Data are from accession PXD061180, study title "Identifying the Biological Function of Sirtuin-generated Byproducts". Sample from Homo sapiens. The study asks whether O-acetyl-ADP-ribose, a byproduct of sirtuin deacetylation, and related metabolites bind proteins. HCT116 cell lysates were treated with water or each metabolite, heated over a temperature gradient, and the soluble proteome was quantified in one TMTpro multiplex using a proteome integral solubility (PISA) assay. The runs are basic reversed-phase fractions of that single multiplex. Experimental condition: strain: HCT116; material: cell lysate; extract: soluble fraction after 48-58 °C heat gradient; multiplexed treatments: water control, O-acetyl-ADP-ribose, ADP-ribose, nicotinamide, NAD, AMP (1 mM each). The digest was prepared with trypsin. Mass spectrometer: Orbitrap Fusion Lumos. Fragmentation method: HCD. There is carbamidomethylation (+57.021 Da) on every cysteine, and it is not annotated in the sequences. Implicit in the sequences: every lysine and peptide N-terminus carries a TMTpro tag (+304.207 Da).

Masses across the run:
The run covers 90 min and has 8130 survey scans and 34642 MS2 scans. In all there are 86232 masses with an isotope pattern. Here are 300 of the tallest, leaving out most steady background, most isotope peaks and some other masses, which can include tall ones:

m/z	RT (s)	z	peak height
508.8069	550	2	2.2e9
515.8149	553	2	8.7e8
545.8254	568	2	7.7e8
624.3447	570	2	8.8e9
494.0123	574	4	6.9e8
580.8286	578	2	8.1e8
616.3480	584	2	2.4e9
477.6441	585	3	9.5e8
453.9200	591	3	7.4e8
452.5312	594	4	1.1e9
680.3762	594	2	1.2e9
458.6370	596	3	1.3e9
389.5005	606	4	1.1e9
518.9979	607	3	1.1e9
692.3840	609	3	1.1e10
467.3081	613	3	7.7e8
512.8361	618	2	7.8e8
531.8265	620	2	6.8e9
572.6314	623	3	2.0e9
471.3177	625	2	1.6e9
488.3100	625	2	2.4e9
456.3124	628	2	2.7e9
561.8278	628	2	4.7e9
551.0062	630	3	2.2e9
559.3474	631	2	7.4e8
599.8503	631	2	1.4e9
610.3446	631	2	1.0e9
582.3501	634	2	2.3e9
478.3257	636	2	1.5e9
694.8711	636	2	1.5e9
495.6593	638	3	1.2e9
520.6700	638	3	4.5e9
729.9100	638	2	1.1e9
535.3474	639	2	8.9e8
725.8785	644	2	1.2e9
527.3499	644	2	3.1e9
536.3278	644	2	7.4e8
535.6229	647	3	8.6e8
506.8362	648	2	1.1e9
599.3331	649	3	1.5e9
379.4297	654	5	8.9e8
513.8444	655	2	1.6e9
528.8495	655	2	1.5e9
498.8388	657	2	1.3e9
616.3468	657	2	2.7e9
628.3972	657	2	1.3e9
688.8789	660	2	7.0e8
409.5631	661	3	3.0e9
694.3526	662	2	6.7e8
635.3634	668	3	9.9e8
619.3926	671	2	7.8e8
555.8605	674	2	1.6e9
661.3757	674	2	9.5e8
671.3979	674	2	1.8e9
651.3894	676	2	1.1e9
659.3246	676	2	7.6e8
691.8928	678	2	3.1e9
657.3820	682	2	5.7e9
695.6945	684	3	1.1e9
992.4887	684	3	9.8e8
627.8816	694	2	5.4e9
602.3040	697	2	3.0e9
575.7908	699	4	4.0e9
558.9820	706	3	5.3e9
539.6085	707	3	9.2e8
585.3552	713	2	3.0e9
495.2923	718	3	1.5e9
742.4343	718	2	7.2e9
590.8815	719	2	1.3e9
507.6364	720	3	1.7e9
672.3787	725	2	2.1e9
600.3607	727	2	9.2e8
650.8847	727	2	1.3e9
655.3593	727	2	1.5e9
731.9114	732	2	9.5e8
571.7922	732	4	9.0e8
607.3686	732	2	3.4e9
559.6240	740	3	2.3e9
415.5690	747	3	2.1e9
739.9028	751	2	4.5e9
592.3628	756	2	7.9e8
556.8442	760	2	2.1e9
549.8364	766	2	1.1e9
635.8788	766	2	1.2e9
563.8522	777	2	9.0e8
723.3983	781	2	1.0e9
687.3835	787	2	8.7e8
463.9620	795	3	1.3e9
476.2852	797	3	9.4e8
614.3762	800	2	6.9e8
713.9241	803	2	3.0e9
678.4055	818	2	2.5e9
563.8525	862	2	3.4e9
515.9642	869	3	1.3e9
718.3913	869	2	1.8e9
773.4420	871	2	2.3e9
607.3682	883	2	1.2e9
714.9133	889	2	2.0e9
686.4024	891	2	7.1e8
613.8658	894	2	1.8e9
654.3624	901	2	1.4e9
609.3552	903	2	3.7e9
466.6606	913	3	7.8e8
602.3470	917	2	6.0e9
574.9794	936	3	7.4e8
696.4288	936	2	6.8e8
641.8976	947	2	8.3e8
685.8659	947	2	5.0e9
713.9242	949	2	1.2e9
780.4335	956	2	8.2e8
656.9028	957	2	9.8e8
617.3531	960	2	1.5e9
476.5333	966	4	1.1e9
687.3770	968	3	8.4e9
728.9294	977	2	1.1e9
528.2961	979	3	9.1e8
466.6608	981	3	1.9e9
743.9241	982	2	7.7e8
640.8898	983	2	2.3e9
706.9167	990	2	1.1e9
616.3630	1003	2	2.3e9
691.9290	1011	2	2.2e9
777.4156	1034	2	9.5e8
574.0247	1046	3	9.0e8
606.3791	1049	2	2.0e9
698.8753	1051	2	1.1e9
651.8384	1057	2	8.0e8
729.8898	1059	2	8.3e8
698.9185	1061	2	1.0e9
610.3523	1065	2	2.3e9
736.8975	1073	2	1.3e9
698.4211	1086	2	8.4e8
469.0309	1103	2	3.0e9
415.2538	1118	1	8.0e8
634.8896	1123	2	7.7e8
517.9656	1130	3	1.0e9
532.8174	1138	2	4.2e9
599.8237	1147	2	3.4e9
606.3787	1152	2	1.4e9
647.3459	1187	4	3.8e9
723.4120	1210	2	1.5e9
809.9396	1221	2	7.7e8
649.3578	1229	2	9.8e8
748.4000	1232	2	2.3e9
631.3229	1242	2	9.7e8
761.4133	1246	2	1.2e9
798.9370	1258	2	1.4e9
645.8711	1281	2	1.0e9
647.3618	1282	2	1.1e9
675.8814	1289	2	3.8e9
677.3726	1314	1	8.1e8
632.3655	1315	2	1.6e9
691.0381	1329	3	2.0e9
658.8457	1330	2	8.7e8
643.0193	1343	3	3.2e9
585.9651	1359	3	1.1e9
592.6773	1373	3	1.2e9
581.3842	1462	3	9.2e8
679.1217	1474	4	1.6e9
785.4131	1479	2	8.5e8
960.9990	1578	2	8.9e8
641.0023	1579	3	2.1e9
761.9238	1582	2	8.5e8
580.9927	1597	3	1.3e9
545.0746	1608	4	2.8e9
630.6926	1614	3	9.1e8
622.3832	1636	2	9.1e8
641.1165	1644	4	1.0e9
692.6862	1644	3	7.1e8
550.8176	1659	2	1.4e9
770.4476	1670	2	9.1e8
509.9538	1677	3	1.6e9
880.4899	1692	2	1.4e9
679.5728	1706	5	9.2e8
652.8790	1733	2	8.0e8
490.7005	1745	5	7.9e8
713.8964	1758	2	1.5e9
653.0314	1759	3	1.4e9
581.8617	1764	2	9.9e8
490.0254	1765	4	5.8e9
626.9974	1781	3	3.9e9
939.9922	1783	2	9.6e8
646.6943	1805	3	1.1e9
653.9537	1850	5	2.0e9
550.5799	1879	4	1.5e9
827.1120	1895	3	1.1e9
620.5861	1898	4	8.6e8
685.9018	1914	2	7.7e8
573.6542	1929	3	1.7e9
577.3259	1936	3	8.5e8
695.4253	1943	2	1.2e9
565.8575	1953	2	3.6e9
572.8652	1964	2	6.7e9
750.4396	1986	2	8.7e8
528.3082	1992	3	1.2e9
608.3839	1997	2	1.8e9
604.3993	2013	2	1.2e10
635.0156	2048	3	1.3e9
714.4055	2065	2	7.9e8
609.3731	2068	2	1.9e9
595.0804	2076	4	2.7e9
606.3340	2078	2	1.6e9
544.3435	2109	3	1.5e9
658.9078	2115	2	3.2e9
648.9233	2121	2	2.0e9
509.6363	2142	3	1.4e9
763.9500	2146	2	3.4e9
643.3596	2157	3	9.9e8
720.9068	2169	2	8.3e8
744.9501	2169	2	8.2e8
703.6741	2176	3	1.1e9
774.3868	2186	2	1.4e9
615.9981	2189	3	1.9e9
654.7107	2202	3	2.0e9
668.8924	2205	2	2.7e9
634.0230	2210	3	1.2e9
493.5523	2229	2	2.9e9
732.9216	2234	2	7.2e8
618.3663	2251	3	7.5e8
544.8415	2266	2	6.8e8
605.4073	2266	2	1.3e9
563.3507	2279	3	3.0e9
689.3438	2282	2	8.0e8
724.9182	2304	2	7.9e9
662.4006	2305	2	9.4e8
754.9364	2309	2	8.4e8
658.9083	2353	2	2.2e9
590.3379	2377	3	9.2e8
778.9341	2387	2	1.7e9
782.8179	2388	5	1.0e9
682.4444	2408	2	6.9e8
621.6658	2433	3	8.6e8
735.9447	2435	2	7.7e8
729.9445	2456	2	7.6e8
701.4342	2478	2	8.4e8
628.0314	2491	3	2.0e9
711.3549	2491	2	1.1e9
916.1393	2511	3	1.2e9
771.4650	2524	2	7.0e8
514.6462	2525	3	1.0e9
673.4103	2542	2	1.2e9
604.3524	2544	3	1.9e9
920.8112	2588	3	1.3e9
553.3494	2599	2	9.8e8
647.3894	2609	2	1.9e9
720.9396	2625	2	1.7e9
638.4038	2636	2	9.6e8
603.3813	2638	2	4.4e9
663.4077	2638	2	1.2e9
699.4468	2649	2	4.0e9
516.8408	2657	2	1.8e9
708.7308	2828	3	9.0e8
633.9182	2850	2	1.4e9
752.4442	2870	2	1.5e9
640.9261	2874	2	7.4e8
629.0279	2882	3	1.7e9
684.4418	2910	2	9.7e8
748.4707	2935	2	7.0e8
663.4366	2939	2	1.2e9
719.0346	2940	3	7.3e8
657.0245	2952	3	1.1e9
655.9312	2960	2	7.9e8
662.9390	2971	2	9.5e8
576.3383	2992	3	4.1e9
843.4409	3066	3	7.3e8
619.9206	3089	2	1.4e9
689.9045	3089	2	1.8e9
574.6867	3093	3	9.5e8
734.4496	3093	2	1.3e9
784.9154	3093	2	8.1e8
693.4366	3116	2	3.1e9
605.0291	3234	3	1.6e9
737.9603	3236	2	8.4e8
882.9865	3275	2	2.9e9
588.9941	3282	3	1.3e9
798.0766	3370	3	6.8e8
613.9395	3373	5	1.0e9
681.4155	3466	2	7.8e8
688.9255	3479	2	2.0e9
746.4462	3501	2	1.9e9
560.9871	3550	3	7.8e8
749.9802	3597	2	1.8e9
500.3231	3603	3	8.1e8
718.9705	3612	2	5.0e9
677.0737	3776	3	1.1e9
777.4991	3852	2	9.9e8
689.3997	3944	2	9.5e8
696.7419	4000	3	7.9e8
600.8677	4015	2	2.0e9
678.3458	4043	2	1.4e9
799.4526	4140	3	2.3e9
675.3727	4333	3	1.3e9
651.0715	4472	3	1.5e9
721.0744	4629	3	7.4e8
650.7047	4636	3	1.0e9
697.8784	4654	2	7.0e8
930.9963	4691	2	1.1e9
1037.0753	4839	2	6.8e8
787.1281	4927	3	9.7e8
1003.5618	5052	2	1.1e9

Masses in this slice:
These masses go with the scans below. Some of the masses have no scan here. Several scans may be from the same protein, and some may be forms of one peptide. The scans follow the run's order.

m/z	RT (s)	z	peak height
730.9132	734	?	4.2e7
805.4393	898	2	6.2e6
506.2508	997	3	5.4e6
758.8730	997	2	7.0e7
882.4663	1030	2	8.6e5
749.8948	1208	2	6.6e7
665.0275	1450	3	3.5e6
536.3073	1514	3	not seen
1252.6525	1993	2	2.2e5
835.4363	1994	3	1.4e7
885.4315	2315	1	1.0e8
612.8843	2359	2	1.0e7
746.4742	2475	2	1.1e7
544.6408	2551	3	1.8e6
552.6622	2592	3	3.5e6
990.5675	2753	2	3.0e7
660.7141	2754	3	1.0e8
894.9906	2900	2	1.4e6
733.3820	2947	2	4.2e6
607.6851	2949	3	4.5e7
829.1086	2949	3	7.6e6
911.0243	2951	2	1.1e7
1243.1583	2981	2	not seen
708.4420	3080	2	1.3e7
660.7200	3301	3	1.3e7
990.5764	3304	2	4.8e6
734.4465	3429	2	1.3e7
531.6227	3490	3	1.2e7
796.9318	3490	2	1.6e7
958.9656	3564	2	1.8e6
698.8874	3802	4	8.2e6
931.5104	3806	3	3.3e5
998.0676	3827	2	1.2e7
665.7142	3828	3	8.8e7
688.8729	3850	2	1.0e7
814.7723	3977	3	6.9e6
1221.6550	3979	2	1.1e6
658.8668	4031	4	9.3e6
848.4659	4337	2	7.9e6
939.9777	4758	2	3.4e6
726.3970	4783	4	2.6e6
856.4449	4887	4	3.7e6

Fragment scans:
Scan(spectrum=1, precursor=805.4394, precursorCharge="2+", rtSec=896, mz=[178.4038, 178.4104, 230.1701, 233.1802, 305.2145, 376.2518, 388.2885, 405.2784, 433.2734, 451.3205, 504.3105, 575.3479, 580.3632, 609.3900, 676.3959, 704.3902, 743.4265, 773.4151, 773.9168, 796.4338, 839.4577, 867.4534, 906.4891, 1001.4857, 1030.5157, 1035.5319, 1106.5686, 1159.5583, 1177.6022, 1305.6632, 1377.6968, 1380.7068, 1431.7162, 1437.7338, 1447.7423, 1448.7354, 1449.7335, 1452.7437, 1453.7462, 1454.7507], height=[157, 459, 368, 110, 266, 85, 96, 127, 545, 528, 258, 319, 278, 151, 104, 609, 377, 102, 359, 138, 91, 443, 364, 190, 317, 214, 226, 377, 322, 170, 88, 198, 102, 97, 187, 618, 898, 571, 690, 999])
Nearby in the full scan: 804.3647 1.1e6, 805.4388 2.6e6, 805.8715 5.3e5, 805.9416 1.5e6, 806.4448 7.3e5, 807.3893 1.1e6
Possible peptides:
* QAAEYYEK (99%)
Ion assignments: whole tag 305.2145, a(1) 405.2784, b(1) 433.2734, y(1) 451.3205, b(2) 504.3105, b(3) 575.3479, y(2) 580.3632, a(4) 676.3959, b(4) 704.3902, y(3) 743.4265, precursor-H2O^2 796.4338, a(5) 839.4577, b(5) 867.4534, y(4) 906.4891, b(6) 1030.5157, y(5) 1035.5319, y(6) 1106.5686, b(7) 1159.5583, y(7) 1177.6022

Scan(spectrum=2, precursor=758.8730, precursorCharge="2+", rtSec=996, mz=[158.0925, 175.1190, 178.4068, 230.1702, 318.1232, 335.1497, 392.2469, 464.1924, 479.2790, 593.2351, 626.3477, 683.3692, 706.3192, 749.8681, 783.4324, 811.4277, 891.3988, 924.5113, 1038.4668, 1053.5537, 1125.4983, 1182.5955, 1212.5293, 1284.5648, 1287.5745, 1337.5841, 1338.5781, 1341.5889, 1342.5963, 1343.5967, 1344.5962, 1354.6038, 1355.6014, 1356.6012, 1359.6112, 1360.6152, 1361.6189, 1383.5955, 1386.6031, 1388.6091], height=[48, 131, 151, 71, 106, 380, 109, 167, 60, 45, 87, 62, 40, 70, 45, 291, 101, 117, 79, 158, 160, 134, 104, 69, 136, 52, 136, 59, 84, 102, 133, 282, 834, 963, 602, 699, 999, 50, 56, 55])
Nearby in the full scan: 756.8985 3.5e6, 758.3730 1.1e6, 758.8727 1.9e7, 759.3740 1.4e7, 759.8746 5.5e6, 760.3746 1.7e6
Possible peptides:
* SSFGQIEECR (99%)
Ion assignments: y(1)-NH3 158.0925, y(1) 175.1190, y(2)-NH3 318.1232, y(2) 335.1497, b(1) 392.2469, y(3) 464.1924, b(2) 479.2790, y(4) 593.2351, b(3) 626.3477, b(4) 683.3692, y(5) 706.3192, precursor-H2O^2 749.8681, a(5) 783.4324, b(5) 811.4277, y(7) 891.3988, b(6) 924.5113, y(8) 1038.4668, b(7) 1053.5537, y(9) 1125.4983, b(8) 1182.5955

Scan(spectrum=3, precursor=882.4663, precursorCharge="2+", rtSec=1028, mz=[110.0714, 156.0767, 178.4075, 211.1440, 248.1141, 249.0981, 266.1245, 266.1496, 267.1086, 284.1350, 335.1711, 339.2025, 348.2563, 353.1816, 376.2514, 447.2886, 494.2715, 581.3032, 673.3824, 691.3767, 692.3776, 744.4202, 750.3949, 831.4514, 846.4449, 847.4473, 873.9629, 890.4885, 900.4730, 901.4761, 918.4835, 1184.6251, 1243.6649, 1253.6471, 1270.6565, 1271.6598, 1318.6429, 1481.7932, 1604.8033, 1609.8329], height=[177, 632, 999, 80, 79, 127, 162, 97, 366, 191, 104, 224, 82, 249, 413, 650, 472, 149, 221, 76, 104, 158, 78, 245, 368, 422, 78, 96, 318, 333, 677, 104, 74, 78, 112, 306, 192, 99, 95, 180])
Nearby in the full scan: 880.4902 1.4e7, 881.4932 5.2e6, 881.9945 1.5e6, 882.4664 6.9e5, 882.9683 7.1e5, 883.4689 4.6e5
Possible peptides:
* AAPEASSPPASPLQH (99%)
Ion assignments: imm(H) 110.0714, y(1) 156.0767, PL internal 211.1440, y(2)-H2O 266.1245, PPA internal 266.1496, y(2)-NH3 267.1086, y(2) 284.1350, PLQ internal 339.2025, a(1) 348.2563, SPPA internal 353.1816, b(1) 376.2514, b(2) 447.2886, y(4) 494.2715, y(5) 581.3032, b(4) 673.3824, b(5) 744.4202, b(6) 831.4514, y(8) 846.4449, a(7) 890.4885, b(7)-H2O 900.4730, b(7)-H2O iso1 901.4761, b(7) 918.4835, b(11) 1270.6565

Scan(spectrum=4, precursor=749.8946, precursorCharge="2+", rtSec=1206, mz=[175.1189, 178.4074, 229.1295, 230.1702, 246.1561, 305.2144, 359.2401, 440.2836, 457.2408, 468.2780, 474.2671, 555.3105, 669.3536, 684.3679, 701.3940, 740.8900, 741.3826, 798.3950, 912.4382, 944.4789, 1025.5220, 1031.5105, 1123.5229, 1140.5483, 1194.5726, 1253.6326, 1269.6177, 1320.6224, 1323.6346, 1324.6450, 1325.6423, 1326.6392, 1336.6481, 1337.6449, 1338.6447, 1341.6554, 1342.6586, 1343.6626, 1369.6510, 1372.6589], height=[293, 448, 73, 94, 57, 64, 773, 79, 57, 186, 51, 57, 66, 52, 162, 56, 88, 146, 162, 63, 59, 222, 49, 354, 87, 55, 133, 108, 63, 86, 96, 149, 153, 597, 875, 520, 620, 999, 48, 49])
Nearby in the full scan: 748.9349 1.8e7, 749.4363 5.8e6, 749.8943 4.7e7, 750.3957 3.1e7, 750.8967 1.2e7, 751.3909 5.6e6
Possible peptides:
* YSNENLDLAR (99%)
Ion assignments: y(1) 175.1189, y(2)-NH3 229.1295, y(2) 246.1561, whole tag 305.2144, y(3) 359.2401, a(1) 440.2836, y(4)-NH3 457.2408, b(1) 468.2780, y(4) 474.2671, b(2) 555.3105, b(3) 669.3536, y(6)-NH3 684.3679, y(6) 701.3940, precursor-H2O^2 740.8900, precursor-NH3^2 741.3826, b(4) 798.3950, b(5) 912.4382, y(8) 944.4789, b(6) 1025.5220, y(9) 1031.5105, b(7)-NH3 1123.5229, b(7) 1140.5483, b(8) 1253.6326

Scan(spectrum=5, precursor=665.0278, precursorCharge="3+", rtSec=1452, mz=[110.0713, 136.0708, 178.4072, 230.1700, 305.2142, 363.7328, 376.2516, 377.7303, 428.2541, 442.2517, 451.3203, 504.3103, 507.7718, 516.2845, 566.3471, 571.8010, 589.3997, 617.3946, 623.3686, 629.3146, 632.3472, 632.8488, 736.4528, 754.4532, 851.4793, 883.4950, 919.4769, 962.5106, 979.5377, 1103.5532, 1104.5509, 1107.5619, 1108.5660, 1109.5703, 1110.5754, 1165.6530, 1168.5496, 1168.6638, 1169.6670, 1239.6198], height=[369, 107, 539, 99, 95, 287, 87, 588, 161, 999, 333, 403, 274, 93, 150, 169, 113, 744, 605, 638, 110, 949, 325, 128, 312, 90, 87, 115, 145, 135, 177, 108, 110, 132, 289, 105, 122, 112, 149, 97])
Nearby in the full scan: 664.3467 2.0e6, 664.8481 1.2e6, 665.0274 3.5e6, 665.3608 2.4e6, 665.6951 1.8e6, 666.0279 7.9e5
Possible peptides:
* AQIHEMQDLGDK (99%)
Ion assignments: imm(H) 110.0713, whole tag 305.2142, b(1) 376.2516, b(4)^2 377.7303, b(5)^2 442.2517, y(1) 451.3203, b(2) 504.3103, b(6)^2 507.7718, y(2) 566.3471, b(7)^2 571.8010, a(3) 589.3997, b(3) 617.3946, y(3) 623.3686, b(8)^2 629.3146, y(4) 736.4528, b(4) 754.4532, y(5) 851.4793, b(5) 883.4950, y(6)-NH3 962.5106, y(6) 979.5377, y(7) 1110.5754, y(8) 1239.6198

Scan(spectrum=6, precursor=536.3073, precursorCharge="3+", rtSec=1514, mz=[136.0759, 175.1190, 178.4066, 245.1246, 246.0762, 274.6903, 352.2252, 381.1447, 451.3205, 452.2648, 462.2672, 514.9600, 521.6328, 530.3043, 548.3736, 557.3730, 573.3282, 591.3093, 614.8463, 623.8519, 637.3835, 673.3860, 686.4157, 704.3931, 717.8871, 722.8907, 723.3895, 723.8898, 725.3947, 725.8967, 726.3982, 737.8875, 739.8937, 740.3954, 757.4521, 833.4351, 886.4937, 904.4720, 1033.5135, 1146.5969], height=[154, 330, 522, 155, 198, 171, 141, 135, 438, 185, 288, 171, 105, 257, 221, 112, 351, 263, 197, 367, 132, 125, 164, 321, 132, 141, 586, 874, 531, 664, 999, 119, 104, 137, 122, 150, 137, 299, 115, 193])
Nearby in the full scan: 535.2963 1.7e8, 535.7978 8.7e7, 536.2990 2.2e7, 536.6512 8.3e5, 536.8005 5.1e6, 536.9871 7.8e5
Possible peptides:
* RLEAELETVSR (99%)
Ion assignments: y(1) 175.1190, y(2)-NH3 245.1246, b(3)^2 352.2252, b(5)^2 452.2648, y(4) 462.2672, precursor-H2O^3 530.3043, b(2)-NH3 557.3730, b(7)^2 573.3282, y(5) 591.3093, b(8)-H2O^2 614.8463, b(8)^2 623.8519, b(9)^2 673.3860, b(3)-NH3 686.4157, y(6) 704.3931, b(4)-NH3 757.4521, y(7) 833.4351, b(5)-NH3 886.4937, y(8) 904.4720, y(9) 1033.5135, y(10) 1146.5969

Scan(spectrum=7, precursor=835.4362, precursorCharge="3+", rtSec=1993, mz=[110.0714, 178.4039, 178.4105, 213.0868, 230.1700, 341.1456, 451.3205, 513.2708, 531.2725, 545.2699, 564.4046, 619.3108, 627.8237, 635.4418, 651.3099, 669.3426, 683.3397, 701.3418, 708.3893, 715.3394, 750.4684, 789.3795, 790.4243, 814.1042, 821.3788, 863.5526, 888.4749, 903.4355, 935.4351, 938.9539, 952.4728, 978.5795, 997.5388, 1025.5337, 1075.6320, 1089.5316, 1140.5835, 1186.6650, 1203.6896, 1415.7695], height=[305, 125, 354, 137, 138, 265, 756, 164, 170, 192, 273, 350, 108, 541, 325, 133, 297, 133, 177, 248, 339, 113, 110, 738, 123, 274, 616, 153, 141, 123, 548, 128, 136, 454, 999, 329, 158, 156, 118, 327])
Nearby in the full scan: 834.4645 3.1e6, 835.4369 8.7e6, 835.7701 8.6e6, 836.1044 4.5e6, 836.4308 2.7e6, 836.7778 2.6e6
Possible peptides:
* M[+15.9949]NGTLDHPDQPDLDAIK (99%)
Ion assignments: imm(H) 110.0714, PD internal 213.0868, PDQ internal 341.1456, y(1) 451.3205, b(7)^2 545.2699, y(2) 564.4046, y(3) 635.4418, b(9)^2 651.3099, y(10)^2 708.3893, b(10)^2 715.3394, y(4) 750.4684, precursor-CH4SO^3 814.1042, b(12)^2 821.3788, y(5) 863.5526, b(6)-CH4SO 888.4749, b(14)^2 935.4351, b(6) 952.4728, y(6) 978.5795, b(7)-CH4SO 1025.5337, y(7) 1075.6320, b(7) 1089.5316, y(8)-NH3 1186.6650, y(8) 1203.6896, y(10) 1415.7695

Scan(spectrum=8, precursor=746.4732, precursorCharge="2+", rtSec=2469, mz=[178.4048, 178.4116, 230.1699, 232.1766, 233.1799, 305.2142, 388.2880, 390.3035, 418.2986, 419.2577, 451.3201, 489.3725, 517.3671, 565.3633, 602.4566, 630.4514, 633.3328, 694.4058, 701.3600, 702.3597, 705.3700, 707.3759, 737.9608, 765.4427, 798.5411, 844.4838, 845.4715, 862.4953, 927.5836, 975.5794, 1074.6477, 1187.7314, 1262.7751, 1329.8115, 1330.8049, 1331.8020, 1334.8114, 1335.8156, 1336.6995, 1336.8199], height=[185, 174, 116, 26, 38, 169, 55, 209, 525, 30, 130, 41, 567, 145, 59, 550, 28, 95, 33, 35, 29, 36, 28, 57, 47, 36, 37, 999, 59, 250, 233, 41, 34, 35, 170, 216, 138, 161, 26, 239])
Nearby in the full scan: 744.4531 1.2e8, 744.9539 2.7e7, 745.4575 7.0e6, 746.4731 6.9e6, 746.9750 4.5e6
Possible peptides:
* IVLPAENK (99%)
Ion assignments: whole tag 305.2142, a(1) 390.3035, b(1) 418.2986, y(1) 451.3201, a(2) 489.3725, b(2) 517.3671, y(2) 565.3633, a(3) 602.4566, b(3) 630.4514, y(3) 694.4058, precursor-NH3^2 737.9608, y(4) 765.4427, b(5) 798.5411, y(5)-H2O 844.4838, y(5)-NH3 845.4715, y(5) 862.4953, b(6) 927.5836, y(6) 975.5794, y(7) 1074.6477

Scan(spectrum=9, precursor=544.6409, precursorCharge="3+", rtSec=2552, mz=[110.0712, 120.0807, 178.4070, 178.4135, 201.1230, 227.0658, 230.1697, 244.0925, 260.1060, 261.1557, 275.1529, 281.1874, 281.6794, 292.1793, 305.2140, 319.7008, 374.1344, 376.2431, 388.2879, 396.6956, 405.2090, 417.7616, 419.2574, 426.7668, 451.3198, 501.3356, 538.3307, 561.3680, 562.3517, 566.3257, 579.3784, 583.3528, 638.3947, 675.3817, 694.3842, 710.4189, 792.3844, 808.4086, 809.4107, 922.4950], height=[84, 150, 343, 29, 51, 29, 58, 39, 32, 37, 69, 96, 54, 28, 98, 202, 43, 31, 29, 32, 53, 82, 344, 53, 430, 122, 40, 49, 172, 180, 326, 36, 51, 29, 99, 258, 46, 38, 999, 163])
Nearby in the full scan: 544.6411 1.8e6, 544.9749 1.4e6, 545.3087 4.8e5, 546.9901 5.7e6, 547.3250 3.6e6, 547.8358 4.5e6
Possible peptides:
* NFQDIMQK (99%)
Ion assignments: imm(F) 120.0807, QD internal 244.0925, MQ internal 260.1060, y(2)-NH3^2 281.6794, whole tag 305.2140, b(1) 419.2574, y(1) 451.3198, a(2) 538.3307, y(2)-H2O 561.3680, y(2)-NH3 562.3517, b(2) 566.3257, y(2) 579.3784, b(3) 694.3842, y(3) 710.4189, b(4)-NH3 792.3844, b(4) 809.4107, b(5) 922.4950

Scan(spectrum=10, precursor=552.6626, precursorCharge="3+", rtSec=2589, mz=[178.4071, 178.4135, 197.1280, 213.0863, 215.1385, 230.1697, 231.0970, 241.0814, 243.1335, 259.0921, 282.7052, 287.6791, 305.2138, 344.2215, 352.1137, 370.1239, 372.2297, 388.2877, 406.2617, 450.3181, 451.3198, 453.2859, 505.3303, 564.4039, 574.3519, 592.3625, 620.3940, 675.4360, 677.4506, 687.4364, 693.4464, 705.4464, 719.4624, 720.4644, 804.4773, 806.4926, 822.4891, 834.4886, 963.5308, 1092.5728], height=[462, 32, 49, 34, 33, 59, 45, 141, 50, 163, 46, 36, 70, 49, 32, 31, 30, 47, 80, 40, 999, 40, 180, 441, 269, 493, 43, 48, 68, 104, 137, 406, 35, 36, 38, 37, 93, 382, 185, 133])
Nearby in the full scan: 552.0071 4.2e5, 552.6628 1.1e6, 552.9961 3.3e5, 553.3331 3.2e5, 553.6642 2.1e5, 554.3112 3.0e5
Possible peptides:
* TVSLEEELK (99%)
Ion assignments: LE-CO internal 215.1385, EE-CO internal 231.0970, EE-H2O internal 241.0814, LE internal 243.1335, EE internal 259.0921, y(2)^2 282.7052, whole tag 305.2138, b(1) 406.2617, y(1) 451.3198, b(2) 505.3303, y(2) 564.4039, b(3)-H2O 574.3519, b(3) 592.3625, y(3)-H2O 675.4360, a(4) 677.4506, b(4)-H2O 687.4364, y(3) 693.4464, b(4) 705.4464, y(4)-H2O 804.4773, a(5) 806.4926, y(4) 822.4891, b(5) 834.4886, b(6) 963.5308, b(7) 1092.5728

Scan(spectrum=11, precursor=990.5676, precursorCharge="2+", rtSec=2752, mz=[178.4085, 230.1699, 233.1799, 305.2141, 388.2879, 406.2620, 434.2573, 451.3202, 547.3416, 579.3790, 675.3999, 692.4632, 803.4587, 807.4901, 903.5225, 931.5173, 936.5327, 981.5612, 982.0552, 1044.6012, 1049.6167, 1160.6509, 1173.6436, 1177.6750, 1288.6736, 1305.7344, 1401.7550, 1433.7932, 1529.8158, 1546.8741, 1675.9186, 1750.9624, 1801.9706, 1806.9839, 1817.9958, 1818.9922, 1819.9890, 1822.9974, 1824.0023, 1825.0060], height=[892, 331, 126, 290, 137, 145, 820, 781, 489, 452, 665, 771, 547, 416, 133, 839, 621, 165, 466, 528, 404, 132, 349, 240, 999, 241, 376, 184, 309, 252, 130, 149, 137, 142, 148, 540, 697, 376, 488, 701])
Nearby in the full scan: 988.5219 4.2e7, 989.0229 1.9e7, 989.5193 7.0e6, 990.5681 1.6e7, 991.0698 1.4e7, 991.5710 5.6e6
Possible peptides:
* ELQQQIEDLQK (99%)
Ion assignments: whole tag 305.2141, a(1) 406.2620, b(1) 434.2573, y(1) 451.3202, b(2) 547.3416, y(2) 579.3790, b(3) 675.3999, y(3) 692.4632, b(4) 803.4587, y(4) 807.4901, a(5) 903.5225, b(5) 931.5173, y(5) 936.5327, precursor-H2O^2 981.5612, precursor-NH3^2 982.0552, b(6) 1044.6012, y(6) 1049.6167, y(7)-NH3 1160.6509, b(7) 1173.6436, y(7) 1177.6750, b(8) 1288.6736, y(8) 1305.7344, b(9) 1401.7550, y(9) 1433.7932, b(10) 1529.8158, y(10) 1546.8741

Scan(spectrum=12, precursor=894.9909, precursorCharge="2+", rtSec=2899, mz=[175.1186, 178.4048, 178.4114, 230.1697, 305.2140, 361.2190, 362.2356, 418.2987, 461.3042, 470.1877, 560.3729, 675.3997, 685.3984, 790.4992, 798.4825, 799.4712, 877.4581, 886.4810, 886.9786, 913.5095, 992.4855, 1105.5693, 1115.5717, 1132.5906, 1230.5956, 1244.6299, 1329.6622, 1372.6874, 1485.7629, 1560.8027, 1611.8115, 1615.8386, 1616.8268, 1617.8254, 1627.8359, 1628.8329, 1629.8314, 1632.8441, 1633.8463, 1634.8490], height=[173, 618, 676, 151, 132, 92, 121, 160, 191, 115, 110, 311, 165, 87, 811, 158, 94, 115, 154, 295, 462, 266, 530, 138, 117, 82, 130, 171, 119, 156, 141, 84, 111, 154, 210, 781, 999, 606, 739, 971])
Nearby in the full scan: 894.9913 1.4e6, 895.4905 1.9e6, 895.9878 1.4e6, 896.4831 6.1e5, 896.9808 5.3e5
Possible peptides:
* LQEAQEELAGLQR (90%)
Ion assignments: y(1) 175.1186, whole tag 305.2140, b(1) 418.2987, b(3) 675.3997, precursor-NH3^2 886.4810, precursor-NH3^2 iso1 886.9786, b(7)-NH3 1115.5717, b(7) 1132.5906

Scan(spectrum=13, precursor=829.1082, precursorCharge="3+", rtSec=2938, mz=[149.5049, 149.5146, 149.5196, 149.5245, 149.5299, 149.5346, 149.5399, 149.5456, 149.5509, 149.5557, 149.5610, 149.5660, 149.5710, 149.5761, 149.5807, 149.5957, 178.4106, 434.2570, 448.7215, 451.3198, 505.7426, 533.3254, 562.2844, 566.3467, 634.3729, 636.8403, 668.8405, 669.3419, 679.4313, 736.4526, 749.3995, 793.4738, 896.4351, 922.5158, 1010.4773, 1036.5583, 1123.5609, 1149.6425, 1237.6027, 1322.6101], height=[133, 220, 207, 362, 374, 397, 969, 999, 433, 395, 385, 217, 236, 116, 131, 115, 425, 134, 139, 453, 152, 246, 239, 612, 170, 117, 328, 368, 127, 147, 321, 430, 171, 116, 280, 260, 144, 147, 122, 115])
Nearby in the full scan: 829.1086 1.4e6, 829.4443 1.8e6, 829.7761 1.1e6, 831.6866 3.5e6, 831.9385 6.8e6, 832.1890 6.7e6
Possible peptides:
* EVTDM[+15.9949]NLNVINEGGIDK (99%)
Ion assignments: b(1) 434.2570, y(1) 451.3198, b(2) 533.3254, y(2) 566.3467, b(3) 634.3729, y(3) 679.4313, y(4) 736.4526, b(4) 749.3995, y(5) 793.4738, b(5) 896.4351, y(6) 922.5158, b(6) 1010.4773, y(7) 1036.5583, b(7) 1123.5609, y(8) 1149.6425, b(8) 1237.6027

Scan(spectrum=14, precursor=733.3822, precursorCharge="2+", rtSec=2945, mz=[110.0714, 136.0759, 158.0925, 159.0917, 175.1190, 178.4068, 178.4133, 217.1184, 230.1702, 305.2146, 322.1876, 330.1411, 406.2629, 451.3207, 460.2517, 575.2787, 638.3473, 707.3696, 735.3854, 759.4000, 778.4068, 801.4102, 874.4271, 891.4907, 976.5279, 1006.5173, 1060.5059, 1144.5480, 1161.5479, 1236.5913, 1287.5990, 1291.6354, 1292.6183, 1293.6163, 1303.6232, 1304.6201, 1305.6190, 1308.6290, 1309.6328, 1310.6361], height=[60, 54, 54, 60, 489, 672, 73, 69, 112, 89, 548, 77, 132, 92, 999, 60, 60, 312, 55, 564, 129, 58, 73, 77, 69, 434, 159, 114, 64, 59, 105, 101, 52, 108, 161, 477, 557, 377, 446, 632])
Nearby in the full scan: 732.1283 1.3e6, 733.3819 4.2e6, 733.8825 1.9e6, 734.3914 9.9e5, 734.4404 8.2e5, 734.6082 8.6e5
Possible peptides:
* TWDALDLGDR (99%)
Ion assignments: y(1)-NH3 158.0925, imm(W) 159.0917, y(1) 175.1190, whole tag 305.2146, y(3)-NH3 330.1411, b(1) 406.2629, y(4) 460.2517, y(5) 575.2787, b(3) 707.3696, y(7) 759.4000, b(4) 778.4068, y(8) 874.4271, b(5) 891.4907, b(6) 1006.5173, y(9) 1060.5059

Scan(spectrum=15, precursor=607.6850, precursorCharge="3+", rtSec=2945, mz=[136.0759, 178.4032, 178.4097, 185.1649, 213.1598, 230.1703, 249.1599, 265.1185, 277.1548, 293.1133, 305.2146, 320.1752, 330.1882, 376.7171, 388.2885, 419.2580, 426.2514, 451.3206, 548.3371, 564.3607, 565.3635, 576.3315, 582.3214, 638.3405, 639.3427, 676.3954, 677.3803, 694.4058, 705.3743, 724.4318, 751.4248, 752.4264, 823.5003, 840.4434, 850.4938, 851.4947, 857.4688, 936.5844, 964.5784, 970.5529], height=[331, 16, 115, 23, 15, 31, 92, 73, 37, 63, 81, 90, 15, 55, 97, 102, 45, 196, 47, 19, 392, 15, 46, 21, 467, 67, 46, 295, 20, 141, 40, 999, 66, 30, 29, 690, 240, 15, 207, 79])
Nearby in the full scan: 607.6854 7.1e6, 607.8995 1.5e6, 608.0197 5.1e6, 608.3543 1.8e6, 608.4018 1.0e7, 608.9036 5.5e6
Possible peptides:
* NYGLVLYENK (99%)
Ion assignments: imm(Y) 136.0759, LV-CO internal 185.1649, LV internal 213.1598, LY-CO internal 249.1599, YE-CO internal 265.1185, LY internal 277.1548, YE internal 293.1133, whole tag 305.2146, b(1) 419.2580, y(1) 451.3206, y(2)-NH3 548.3371, y(2) 565.3635, b(2) 582.3214, b(3) 639.3427, y(3)-H2O 676.3954, y(3)-NH3 677.3803, y(3) 694.4058, a(4) 724.4318, b(4) 752.4264, a(5) 823.5003, y(4)-NH3 840.4434, b(5) 851.4947, y(4) 857.4688, a(6) 936.5844, b(6) 964.5784, y(5) 970.5529

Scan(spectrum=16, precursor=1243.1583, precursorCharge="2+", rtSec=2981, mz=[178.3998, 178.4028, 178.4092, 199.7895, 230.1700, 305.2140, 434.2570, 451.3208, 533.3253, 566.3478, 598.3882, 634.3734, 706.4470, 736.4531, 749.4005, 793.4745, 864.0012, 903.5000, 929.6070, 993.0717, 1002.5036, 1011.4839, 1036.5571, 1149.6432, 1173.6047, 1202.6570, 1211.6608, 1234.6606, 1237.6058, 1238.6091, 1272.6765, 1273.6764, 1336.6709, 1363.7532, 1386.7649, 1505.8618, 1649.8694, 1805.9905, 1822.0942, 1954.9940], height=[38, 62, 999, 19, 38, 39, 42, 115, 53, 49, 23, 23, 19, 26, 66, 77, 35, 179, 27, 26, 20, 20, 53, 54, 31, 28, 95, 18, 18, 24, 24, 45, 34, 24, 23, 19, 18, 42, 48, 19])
The same neutral mass as scan 13, at another charge. The peaks in common include scan 13's b(4), b(8), y(1), y(2), y(4), y(5), y(7) and y(8).
Possible peptides:
* EVTDM[+15.9949]NLNVINEGGIDK (99%)
Ion assignments: whole tag 305.2140, b(1) 434.2570, y(1) 451.3208, b(2) 533.3253, y(2) 566.3478, b(3) 634.3734, y(4) 736.4531, b(4) 749.4005, y(5) 793.4745, y(7) 1036.5571, y(8) 1149.6432, b(8)-CH4SO 1173.6047, b(8) 1237.6058, b(8) iso1 1238.6091, b(9)-CH4SO 1272.6765, b(9) 1336.6709

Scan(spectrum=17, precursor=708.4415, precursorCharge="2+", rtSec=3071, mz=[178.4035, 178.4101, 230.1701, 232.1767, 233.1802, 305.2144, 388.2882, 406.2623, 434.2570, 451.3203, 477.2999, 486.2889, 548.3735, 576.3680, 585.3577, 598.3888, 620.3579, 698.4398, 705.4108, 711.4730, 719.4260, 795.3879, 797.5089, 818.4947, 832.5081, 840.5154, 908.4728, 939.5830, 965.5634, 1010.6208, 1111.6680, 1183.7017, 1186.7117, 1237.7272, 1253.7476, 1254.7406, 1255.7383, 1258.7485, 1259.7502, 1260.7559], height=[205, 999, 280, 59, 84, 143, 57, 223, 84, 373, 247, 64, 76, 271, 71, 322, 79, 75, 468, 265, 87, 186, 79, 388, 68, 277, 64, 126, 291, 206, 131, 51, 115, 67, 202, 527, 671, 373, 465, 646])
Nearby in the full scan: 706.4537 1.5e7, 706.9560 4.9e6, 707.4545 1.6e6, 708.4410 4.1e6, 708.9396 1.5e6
Possible peptides:
* TAVELFK (99%)
Ion assignments: whole tag 305.2144, b(1) 406.2623, y(1) 451.3203, b(2) 477.2999, a(3) 548.3735, b(3) 576.3680, y(2) 598.3888, b(4) 705.4108, y(3) 711.4730, b(5) 818.4947, y(4) 840.5154, y(5) 939.5830, b(6) 965.5634, y(6) 1010.6208

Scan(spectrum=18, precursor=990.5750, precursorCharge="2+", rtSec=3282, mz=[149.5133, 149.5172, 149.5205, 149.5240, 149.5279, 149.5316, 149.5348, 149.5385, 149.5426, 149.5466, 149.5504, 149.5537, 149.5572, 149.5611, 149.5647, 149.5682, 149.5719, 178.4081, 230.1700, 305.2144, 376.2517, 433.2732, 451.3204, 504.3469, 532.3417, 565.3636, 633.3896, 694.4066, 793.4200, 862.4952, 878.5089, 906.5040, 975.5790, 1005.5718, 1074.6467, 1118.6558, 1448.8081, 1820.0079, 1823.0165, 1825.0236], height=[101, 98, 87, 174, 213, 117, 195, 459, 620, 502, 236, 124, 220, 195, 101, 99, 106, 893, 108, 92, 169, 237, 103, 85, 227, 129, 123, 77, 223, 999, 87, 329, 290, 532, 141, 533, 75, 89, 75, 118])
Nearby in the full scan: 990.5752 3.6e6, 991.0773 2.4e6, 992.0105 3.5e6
Against scan 8, the neutral mass is about 488.20 Da heavier. The peaks in common include scan 8's y(1), y(2), y(3), y(5), y(6) and y(7). Shifted by that mass: scan 8's b(1) to 906.5040 (b(6) here), b(2) to 1005.5718 (b(7) here), b(3) to 1118.6558 (b(8) here).
Possible peptides:
* AGVTCIVLPAENK (99%)
Ion assignments: whole tag 305.2144, b(1) 376.2517, b(2) 433.2732, y(1) 451.3204, a(3) 504.3469, b(3) 532.3417, y(2) 565.3636, b(4) 633.3896, y(3) 694.4066, b(5) 793.4200, y(5) 862.4952, a(6) 878.5089, b(6) 906.5040, y(6) 975.5790, b(7) 1005.5718, y(7) 1074.6467, b(8) 1118.6558, y(10) 1448.8081

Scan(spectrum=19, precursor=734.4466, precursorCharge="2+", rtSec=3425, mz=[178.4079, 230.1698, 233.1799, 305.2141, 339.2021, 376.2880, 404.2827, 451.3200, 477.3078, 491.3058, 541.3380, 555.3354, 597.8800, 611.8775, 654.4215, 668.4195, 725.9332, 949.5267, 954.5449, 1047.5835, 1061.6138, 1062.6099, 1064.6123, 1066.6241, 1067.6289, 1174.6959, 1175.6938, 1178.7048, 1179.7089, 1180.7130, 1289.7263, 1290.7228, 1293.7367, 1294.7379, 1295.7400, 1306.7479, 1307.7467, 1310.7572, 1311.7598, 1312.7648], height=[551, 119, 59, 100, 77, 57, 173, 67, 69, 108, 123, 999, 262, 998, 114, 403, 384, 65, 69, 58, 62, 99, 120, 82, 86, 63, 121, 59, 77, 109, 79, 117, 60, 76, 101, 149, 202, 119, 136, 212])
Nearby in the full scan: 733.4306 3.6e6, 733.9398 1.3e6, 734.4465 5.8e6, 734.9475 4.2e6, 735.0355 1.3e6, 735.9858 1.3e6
Possible peptides: unidentified

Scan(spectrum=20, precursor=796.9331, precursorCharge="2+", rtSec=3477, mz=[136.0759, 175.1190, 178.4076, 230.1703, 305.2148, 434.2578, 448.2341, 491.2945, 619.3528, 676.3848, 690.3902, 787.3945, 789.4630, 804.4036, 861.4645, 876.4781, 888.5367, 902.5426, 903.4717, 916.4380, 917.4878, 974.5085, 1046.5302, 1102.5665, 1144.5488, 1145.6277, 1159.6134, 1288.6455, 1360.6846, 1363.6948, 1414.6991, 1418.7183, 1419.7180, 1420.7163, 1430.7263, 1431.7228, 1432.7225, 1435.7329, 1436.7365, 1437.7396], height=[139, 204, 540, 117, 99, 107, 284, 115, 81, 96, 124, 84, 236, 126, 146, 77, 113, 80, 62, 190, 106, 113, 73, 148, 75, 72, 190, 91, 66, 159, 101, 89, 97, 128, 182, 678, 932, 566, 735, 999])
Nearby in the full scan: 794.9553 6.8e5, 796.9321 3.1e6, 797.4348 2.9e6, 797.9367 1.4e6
Possible peptides:
* WQAVLQDCIR (99%)
Ion assignments: y(1) 175.1190, whole tag 305.2148, y(3) 448.2341, b(1) 491.2945, b(2) 619.3528, b(3) 690.3902, b(4) 789.4630, y(6) 804.4036, b(5) 902.5426, y(7) 903.4717, y(8) 974.5085, y(9) 1102.5665, b(7) 1145.6277

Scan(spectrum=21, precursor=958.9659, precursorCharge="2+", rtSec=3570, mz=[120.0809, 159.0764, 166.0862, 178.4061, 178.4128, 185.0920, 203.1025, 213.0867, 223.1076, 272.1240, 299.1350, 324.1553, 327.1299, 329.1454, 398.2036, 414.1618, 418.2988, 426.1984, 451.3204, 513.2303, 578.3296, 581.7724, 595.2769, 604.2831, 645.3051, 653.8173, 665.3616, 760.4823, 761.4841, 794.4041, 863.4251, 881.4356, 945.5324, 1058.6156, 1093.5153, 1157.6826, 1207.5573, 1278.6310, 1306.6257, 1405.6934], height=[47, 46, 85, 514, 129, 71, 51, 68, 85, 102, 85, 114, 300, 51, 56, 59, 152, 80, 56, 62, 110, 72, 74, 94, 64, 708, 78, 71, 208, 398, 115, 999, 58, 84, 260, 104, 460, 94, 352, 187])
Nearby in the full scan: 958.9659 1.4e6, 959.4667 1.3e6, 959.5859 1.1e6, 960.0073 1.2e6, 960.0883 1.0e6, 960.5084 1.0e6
Possible peptides:
* LCSESPDNVVSTTGF (99%)
Ion assignments: imm(F) 120.0809, TG internal 159.0764, y(1) 166.0862, SP internal 185.0920, TT internal 203.1025, PD internal 213.0867, y(2) 223.1076, y(3) 324.1553, PDN internal 327.1299, DNV internal 329.1454, SPDN internal 414.1618, b(1) 418.2988, PDNV internal 426.1984, b(2) 578.3296, b(3) 665.3616, b(4) 794.4041, b(5)-H2O 863.4251, b(5) 881.4356, b(7) 1093.5153, b(8) 1207.5573, a(9) 1278.6310, b(9) 1306.6257, b(10) 1405.6934

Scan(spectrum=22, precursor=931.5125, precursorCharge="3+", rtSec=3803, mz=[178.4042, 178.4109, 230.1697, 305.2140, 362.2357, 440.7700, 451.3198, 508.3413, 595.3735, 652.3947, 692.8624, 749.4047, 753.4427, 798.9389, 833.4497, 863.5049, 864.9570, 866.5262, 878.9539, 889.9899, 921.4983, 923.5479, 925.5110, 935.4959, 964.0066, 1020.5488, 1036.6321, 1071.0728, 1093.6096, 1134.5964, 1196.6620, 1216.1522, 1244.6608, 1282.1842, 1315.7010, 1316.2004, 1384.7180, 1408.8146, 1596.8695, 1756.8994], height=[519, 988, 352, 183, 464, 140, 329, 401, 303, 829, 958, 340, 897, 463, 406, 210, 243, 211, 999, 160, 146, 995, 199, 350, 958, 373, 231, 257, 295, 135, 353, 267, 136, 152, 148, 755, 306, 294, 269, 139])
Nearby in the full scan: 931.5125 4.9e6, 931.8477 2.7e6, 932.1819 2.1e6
Possible peptides:
* GPPPARPEYDLVCIGLTGSGK (99%)
Ion assignments: whole tag 305.2140, b(1) 362.2357, b(6)^2 440.7700, y(1) 451.3198, y(2) 508.3413, y(3) 595.3735, y(4) 652.3947, b(10)^2 692.8624, b(11)^2 749.4047, y(5) 753.4427, b(12)^2 798.9389, b(6)-NH3 863.5049, y(6) 866.5262, b(13)^2 878.9539, y(7) 923.5479, precursor-H2O^3 925.5110, b(14)^2 935.4959, b(15)^2 964.0066, b(16)^2 1020.5488, y(8) 1036.6321, b(17)^2 1071.0728, b(19)-NH3^2 1134.5964, y(9) 1196.6620, y(20)^2 1216.1522, b(10) 1384.7180, y(11) 1408.8146, b(12) 1596.8695, b(13) 1756.8994

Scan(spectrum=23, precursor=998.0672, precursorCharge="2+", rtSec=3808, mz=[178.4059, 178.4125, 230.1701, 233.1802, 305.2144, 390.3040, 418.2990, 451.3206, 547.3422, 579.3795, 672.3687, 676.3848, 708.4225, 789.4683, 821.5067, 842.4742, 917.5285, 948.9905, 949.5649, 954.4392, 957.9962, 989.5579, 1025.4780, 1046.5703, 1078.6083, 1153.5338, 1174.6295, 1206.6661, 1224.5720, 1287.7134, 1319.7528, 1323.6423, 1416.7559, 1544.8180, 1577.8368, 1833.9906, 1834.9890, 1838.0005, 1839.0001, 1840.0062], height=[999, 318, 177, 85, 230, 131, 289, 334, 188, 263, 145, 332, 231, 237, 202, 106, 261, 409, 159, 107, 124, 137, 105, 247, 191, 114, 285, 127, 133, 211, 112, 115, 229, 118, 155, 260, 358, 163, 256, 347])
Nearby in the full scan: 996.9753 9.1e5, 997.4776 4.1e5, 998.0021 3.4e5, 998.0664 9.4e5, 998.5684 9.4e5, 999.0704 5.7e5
Possible peptides:
* IEELQEQLEQK (99%)
Ion assignments: whole tag 305.2144, a(1) 390.3040, b(1) 418.2990, y(1) 451.3206, b(2) 547.3422, y(2) 579.3795, b(3) 676.3848, y(3) 708.4225, b(4) 789.4683, y(4) 821.5067, b(5) 917.5285, y(5) 949.5649, precursor-NH3^2 989.5579, b(6) 1046.5703, y(6) 1078.6083, b(7) 1174.6295, y(7) 1206.6661, b(8) 1287.7134, y(8) 1319.7528, b(9) 1416.7559, b(10) 1544.8180, y(10) 1577.8368

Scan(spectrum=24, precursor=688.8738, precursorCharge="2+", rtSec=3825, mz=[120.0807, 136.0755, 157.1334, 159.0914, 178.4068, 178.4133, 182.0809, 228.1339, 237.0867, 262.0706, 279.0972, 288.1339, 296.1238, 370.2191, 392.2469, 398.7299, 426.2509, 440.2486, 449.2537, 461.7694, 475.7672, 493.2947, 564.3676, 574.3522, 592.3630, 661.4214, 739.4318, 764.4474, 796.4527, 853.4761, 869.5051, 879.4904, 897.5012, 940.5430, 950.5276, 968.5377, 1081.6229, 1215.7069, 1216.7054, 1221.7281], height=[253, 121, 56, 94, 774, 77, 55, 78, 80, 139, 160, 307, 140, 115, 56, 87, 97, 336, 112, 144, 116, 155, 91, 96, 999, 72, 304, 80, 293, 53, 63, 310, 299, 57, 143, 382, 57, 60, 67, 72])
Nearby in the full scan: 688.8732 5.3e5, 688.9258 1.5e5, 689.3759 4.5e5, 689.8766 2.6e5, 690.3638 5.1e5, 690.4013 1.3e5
Possible peptides:
* STVFGTALNY (99%)
Ion assignments: imm(F) 120.0807, imm(Y) 136.0755, y(1) 182.0809, LN internal 228.1339, y(2)-NH3 279.0972, y(2) 296.1238, b(1) 392.2469, b(2) 493.2947, a(3) 564.3676, b(3)-H2O 574.3522, b(3) 592.3630, b(4) 739.4318, b(5) 796.4527, a(6) 869.5051, b(6)-H2O 879.4904, b(6) 897.5012, a(7) 940.5430, b(7)-H2O 950.5276, b(7) 968.5377, b(8) 1081.6229

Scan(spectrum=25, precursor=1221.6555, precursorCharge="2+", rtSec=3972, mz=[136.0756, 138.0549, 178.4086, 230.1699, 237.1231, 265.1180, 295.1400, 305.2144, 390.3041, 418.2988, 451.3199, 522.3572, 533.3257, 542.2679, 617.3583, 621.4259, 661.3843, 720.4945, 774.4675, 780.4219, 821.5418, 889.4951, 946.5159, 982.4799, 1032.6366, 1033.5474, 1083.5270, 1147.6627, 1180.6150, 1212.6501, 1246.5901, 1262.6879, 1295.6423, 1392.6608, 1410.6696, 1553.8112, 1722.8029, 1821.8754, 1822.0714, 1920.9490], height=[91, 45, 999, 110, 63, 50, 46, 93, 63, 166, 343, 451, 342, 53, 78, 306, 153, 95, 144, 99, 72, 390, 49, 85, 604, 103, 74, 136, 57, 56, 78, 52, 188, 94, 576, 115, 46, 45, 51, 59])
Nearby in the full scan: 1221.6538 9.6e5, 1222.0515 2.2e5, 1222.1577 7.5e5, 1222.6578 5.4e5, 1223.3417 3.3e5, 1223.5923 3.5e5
Possible peptides:
* LDQLDGSFDDPNTVVAK (99%)
Ion assignments: whole tag 305.2144, a(1) 390.3041, b(1) 418.2988, y(1) 451.3199, y(2) 522.3572, b(2) 533.3257, y(3) 621.4259, b(3) 661.3843, y(4) 720.4945, b(4) 774.4675, y(5) 821.5418, b(5) 889.4951, b(6) 946.5159, y(7) 1032.6366, b(7) 1033.5474, y(8) 1147.6627, b(8) 1180.6150, precursor-H2O^2 1212.6501, y(9) 1262.6879, b(9) 1295.6423, b(10)-H2O 1392.6608, b(10) 1410.6696, y(12) 1553.8112, b(13) 1722.8029, b(14) 1821.8754, b(15) 1920.9490

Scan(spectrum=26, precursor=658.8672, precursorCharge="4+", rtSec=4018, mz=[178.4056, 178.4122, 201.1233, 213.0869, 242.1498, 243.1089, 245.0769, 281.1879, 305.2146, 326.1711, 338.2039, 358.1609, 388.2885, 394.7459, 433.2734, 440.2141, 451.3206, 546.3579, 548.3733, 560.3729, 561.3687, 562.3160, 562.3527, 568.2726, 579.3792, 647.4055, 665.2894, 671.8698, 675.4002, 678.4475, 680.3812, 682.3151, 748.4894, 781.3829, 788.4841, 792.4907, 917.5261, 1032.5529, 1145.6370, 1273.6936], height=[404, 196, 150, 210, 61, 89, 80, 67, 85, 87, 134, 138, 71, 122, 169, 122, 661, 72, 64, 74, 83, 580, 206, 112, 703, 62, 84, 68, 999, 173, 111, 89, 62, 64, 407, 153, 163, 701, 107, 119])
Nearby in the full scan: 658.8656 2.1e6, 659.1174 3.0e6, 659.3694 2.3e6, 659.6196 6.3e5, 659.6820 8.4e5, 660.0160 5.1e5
Possible peptides:
* QELIEDLQPDINQNVQK (99%)
Ion assignments: PD internal 213.0869, LQ internal 242.1498, NQ internal 243.1089, ED internal 245.0769, whole tag 305.2146, PDI internal 326.1711, IED internal 358.1609, b(1) 433.2734, PDIN internal 440.2141, y(1) 451.3206, y(2)-H2O 561.3687, b(2) 562.3160, y(2)-NH3 562.3527, PDINQ internal 568.2726, y(2) 579.3792, a(3) 647.4055, y(9)-NH3^2 671.8698, b(3) 675.4002, y(3) 678.4475, y(9)^2 680.3812, PDINQN internal 682.3151, b(4) 788.4841, y(4) 792.4907, b(5) 917.5261, b(6) 1032.5529, b(7) 1145.6370, b(8) 1273.6936

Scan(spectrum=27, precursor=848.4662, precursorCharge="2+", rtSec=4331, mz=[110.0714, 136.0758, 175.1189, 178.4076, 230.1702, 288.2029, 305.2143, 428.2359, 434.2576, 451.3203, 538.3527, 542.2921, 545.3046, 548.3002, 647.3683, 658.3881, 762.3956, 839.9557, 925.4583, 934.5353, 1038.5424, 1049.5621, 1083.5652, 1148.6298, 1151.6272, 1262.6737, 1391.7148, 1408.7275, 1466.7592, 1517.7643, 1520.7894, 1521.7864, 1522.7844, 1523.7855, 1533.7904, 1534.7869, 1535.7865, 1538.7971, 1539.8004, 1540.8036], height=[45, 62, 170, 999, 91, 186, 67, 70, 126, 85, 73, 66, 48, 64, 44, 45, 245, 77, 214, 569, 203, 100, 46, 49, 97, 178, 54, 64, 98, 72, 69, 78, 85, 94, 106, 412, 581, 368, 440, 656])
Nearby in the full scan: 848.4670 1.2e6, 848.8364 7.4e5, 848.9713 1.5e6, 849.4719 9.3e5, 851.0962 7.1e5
Possible peptides:
* ENVDYIIQELR (99%)
Ion assignments: imm(Y) 136.0758, y(1) 175.1189, y(2) 288.2029, whole tag 305.2143, b(1) 434.2576, y(4) 545.3046, b(2) 548.3002, b(3) 647.3683, y(5) 658.3881, b(4) 762.3956, precursor-NH3^2 839.9557, b(5) 925.4583, y(7) 934.5353, b(6) 1038.5424, y(8) 1049.5621, y(9) 1148.6298, b(7) 1151.6272, y(10) 1262.6737, b(9) 1408.7275

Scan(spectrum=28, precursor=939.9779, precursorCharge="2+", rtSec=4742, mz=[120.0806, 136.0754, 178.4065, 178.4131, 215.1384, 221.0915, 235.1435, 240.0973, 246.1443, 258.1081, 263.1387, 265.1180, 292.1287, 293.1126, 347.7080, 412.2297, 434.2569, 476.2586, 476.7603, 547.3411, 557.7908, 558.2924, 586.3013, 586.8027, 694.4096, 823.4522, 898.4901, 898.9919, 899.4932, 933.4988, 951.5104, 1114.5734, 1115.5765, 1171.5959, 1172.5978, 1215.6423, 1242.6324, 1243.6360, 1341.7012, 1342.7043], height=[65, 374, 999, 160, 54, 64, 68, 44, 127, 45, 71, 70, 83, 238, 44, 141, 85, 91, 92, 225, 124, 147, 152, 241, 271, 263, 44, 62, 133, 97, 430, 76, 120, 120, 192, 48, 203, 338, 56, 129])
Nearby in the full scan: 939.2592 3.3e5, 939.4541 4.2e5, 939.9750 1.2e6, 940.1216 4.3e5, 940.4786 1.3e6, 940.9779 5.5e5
Possible peptides:
* ELFEQYGAVYEIN (99%)
Ion assignments: imm(F) 120.0806, imm(Y) 136.0754, y(2) 246.1443, YGA internal 292.1287, b(1) 434.2569, b(2) 547.3411, b(3) 694.4096, b(4) 823.4522, b(5)-H2O 933.4988, b(5) 951.5104, b(6) 1114.5734, b(7) 1171.5959, b(8) 1242.6324, b(9) 1341.7012

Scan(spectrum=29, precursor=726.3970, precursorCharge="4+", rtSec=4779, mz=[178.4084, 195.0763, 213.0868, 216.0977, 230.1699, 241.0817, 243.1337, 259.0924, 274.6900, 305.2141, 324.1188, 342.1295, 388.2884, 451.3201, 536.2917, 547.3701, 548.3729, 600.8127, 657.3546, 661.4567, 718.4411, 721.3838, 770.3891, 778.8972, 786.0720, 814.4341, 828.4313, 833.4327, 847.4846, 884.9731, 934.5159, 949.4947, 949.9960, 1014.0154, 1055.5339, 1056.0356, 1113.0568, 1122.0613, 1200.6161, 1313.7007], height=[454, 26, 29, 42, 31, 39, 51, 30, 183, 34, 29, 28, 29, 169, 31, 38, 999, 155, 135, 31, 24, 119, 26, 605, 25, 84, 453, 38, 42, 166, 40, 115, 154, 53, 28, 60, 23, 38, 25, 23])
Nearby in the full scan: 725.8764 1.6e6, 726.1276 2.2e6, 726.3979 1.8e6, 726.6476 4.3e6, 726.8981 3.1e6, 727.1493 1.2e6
Possible peptides:
* ALTGAESHELQDVLEETNIPK (99%)
Ion assignments: TN internal 216.0977, EE-H2O internal 241.0817, EL internal 243.1337, EE internal 259.0924, y(2)^2 274.6900, whole tag 305.2141, y(1) 451.3201, b(8)^2 536.2917, y(2) 548.3729, b(9)^2 600.8127, b(10)^2 657.3546, y(3) 661.4567, b(5) 718.4411, b(11)^2 721.3838, b(12)-NH3^2 770.3891, b(12)^2 778.8972, b(13)^2 828.4313, b(6) 847.4846, b(14)^2 884.9731, b(7) 934.5159, b(15)^2 949.4947, b(15)^2 iso1 949.9960, b(16)^2 1014.0154, b(17)-H2O^2 1055.5339, b(17)-NH3^2 1056.0356, b(18)-NH3^2 1113.0568, b(9) 1200.6161, b(10) 1313.7007

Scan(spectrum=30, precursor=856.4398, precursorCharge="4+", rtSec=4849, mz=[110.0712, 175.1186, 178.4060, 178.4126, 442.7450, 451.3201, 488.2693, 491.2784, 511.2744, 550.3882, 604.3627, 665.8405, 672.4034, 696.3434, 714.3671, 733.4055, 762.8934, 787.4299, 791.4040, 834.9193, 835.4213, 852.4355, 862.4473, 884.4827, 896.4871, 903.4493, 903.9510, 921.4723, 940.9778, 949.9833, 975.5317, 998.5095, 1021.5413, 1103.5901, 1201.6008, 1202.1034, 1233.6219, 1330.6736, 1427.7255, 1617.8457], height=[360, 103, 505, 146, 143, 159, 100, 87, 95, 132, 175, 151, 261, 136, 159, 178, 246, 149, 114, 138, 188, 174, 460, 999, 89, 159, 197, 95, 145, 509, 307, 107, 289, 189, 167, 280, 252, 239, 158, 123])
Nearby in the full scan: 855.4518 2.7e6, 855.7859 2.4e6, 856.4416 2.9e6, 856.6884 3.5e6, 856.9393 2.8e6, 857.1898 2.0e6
Possible peptides:
* GEIEELQQCLLHSGPPPPDHPDAAEILR (99%)
Ion assignments: imm(H) 110.0712, y(1) 175.1186, y(8)^2 442.7450, b(2) 491.2784, y(9)^2 511.2744, b(3) 604.3627, y(12)^2 665.8405, y(6) 672.4034, y(13)^2 714.3671, b(4) 733.4055, y(14)^2 762.8934, y(7) 787.4299, y(15)^2 791.4040, y(16)^2 834.9193, y(16)^2 iso1 835.4213, b(5) 862.4473, y(8) 884.4827, y(17)^2 903.4493, y(17)^2 iso1 903.9510, b(13)^2 921.4723, b(14)-H2O^2 940.9778, b(14)^2 949.9833, b(6) 975.5317, b(15)^2 998.5095, y(9) 1021.5413, b(7) 1103.5901, b(19)^2 1201.6008, b(19)^2 iso1 1202.1034, y(11) 1233.6219, y(12) 1330.6736, y(13) 1427.7255, b(11) 1617.8457

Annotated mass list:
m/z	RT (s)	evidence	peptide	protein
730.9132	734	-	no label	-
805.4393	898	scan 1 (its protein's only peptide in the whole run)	QAAEYYEK	IFIT5 (rests on one peptide)
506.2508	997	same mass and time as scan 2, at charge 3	SSFGQIEECR	CELF1
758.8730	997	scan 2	SSFGQIEECR	CELF1
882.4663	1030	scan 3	AAPEASSPPASPLQH	NIBAN2
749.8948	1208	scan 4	YSNENLDLAR	LONP1
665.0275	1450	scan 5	AQIHEMQDLGDK	LONP1
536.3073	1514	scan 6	RLEAELETVSR	CLIP2
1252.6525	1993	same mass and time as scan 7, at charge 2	M[+15.9949]NGTLDHPDQPDLDAIK	CELF1
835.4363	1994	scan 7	M[+15.9949]NGTLDHPDQPDLDAIK	CELF1
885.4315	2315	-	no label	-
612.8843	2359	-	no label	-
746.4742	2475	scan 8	IVLPAENK	LONP1
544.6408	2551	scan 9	NFQDIMQK	ALAS1
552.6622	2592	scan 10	TVSLEEELK	HOOK1
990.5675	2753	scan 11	ELQQQIEDLQK	HOOK1
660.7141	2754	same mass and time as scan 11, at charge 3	ELQQQIEDLQK	HOOK1
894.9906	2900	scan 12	LQEAQEELAGLQR	CLIP2
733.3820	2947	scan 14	TWDALDLGDR	NMT1
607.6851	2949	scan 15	NYGLVLYENK	NIBAN2
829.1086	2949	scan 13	EVTDM[+15.9949]NLNVINEGGIDK	NIBAN2
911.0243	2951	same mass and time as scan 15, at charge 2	NYGLVLYENK	NIBAN2
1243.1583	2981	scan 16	EVTDM[+15.9949]NLNVINEGGIDK	NIBAN2
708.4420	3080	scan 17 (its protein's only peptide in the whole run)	TAVELFK	SEL1L (rests on one peptide)
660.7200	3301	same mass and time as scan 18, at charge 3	AGVTCIVLPAENK	LONP1
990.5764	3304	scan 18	AGVTCIVLPAENK	LONP1
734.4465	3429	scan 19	no label	-
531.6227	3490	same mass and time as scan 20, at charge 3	WQAVLQDCIR	NIBAN2
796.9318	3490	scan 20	WQAVLQDCIR	NIBAN2
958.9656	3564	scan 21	LCSESPDNVVSTTGF	ARL15
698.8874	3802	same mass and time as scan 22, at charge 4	GPPPARPEYDLVCIGLTGSGK	ARL15
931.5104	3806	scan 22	GPPPARPEYDLVCIGLTGSGK	ARL15
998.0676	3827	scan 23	IEELQEQLEQK	HOOK1
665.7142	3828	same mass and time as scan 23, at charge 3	IEELQEQLEQK	HOOK1
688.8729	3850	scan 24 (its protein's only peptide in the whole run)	STVFGTALNY	LSS (rests on one peptide)
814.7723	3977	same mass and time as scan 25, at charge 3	LDQLDGSFDDPNTVVAK	HOOK1
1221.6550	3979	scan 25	LDQLDGSFDDPNTVVAK	HOOK1
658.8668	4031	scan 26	QELIEDLQPDINQNVQK	HOOK1
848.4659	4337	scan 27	ENVDYIIQELR	VPS45
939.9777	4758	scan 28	ELFEQYGAVYEIN	CELF1
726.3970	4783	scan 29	ALTGAESHELQDVLEETNIPK	LONP1
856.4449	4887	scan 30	GEIEELQQCLLHSGPPPPDHPDAAEILR	CLIP2

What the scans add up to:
- Scans 2, 7 and 28: 3 peptides of CUGBP Elav-like family member 1 (CELF1, Q92879). These scans cover residues 1-17, 34-46 and 129-138 of its 486 residues.
- Scans 3, 13, 15, 16 and 20: 4 peptides of Protein Niban 2 (NIBAN2, Q96TA1). These scans cover residues 95-104, 183-192, 368-384 and 686-700 of its 746 residues.
- Scans 4, 5, 8, 18 and 29: 5 peptides of Lon protease homolog, mitochondrial (LONP1, P36776). These scans cover residues 192-203, 337-357, 473-482 and 905-917 of its 959 residues.
- Scans 6, 12 and 30: 3 peptides of CAP-Gly domain-containing linker protein 2 (CLIP2, Q9UDT6). These scans cover residues 517-544, 689-701 and 876-886 of its 1046 residues.
- Scans 10, 11, 23, 25 and 26: 5 peptides of Protein Hook homolog 1 (HOOK1, Q9UJC3). These scans cover residues 229-245, 354-362, 489-499, 519-529 and 568-584 of its 728 residues.
- Scans 21 and 22: 2 peptides of ADP-ribosylation factor-like protein 15 (ARL15, Q9NXU5). These scans cover residues 25-45 and 52-66 of its 204 residues.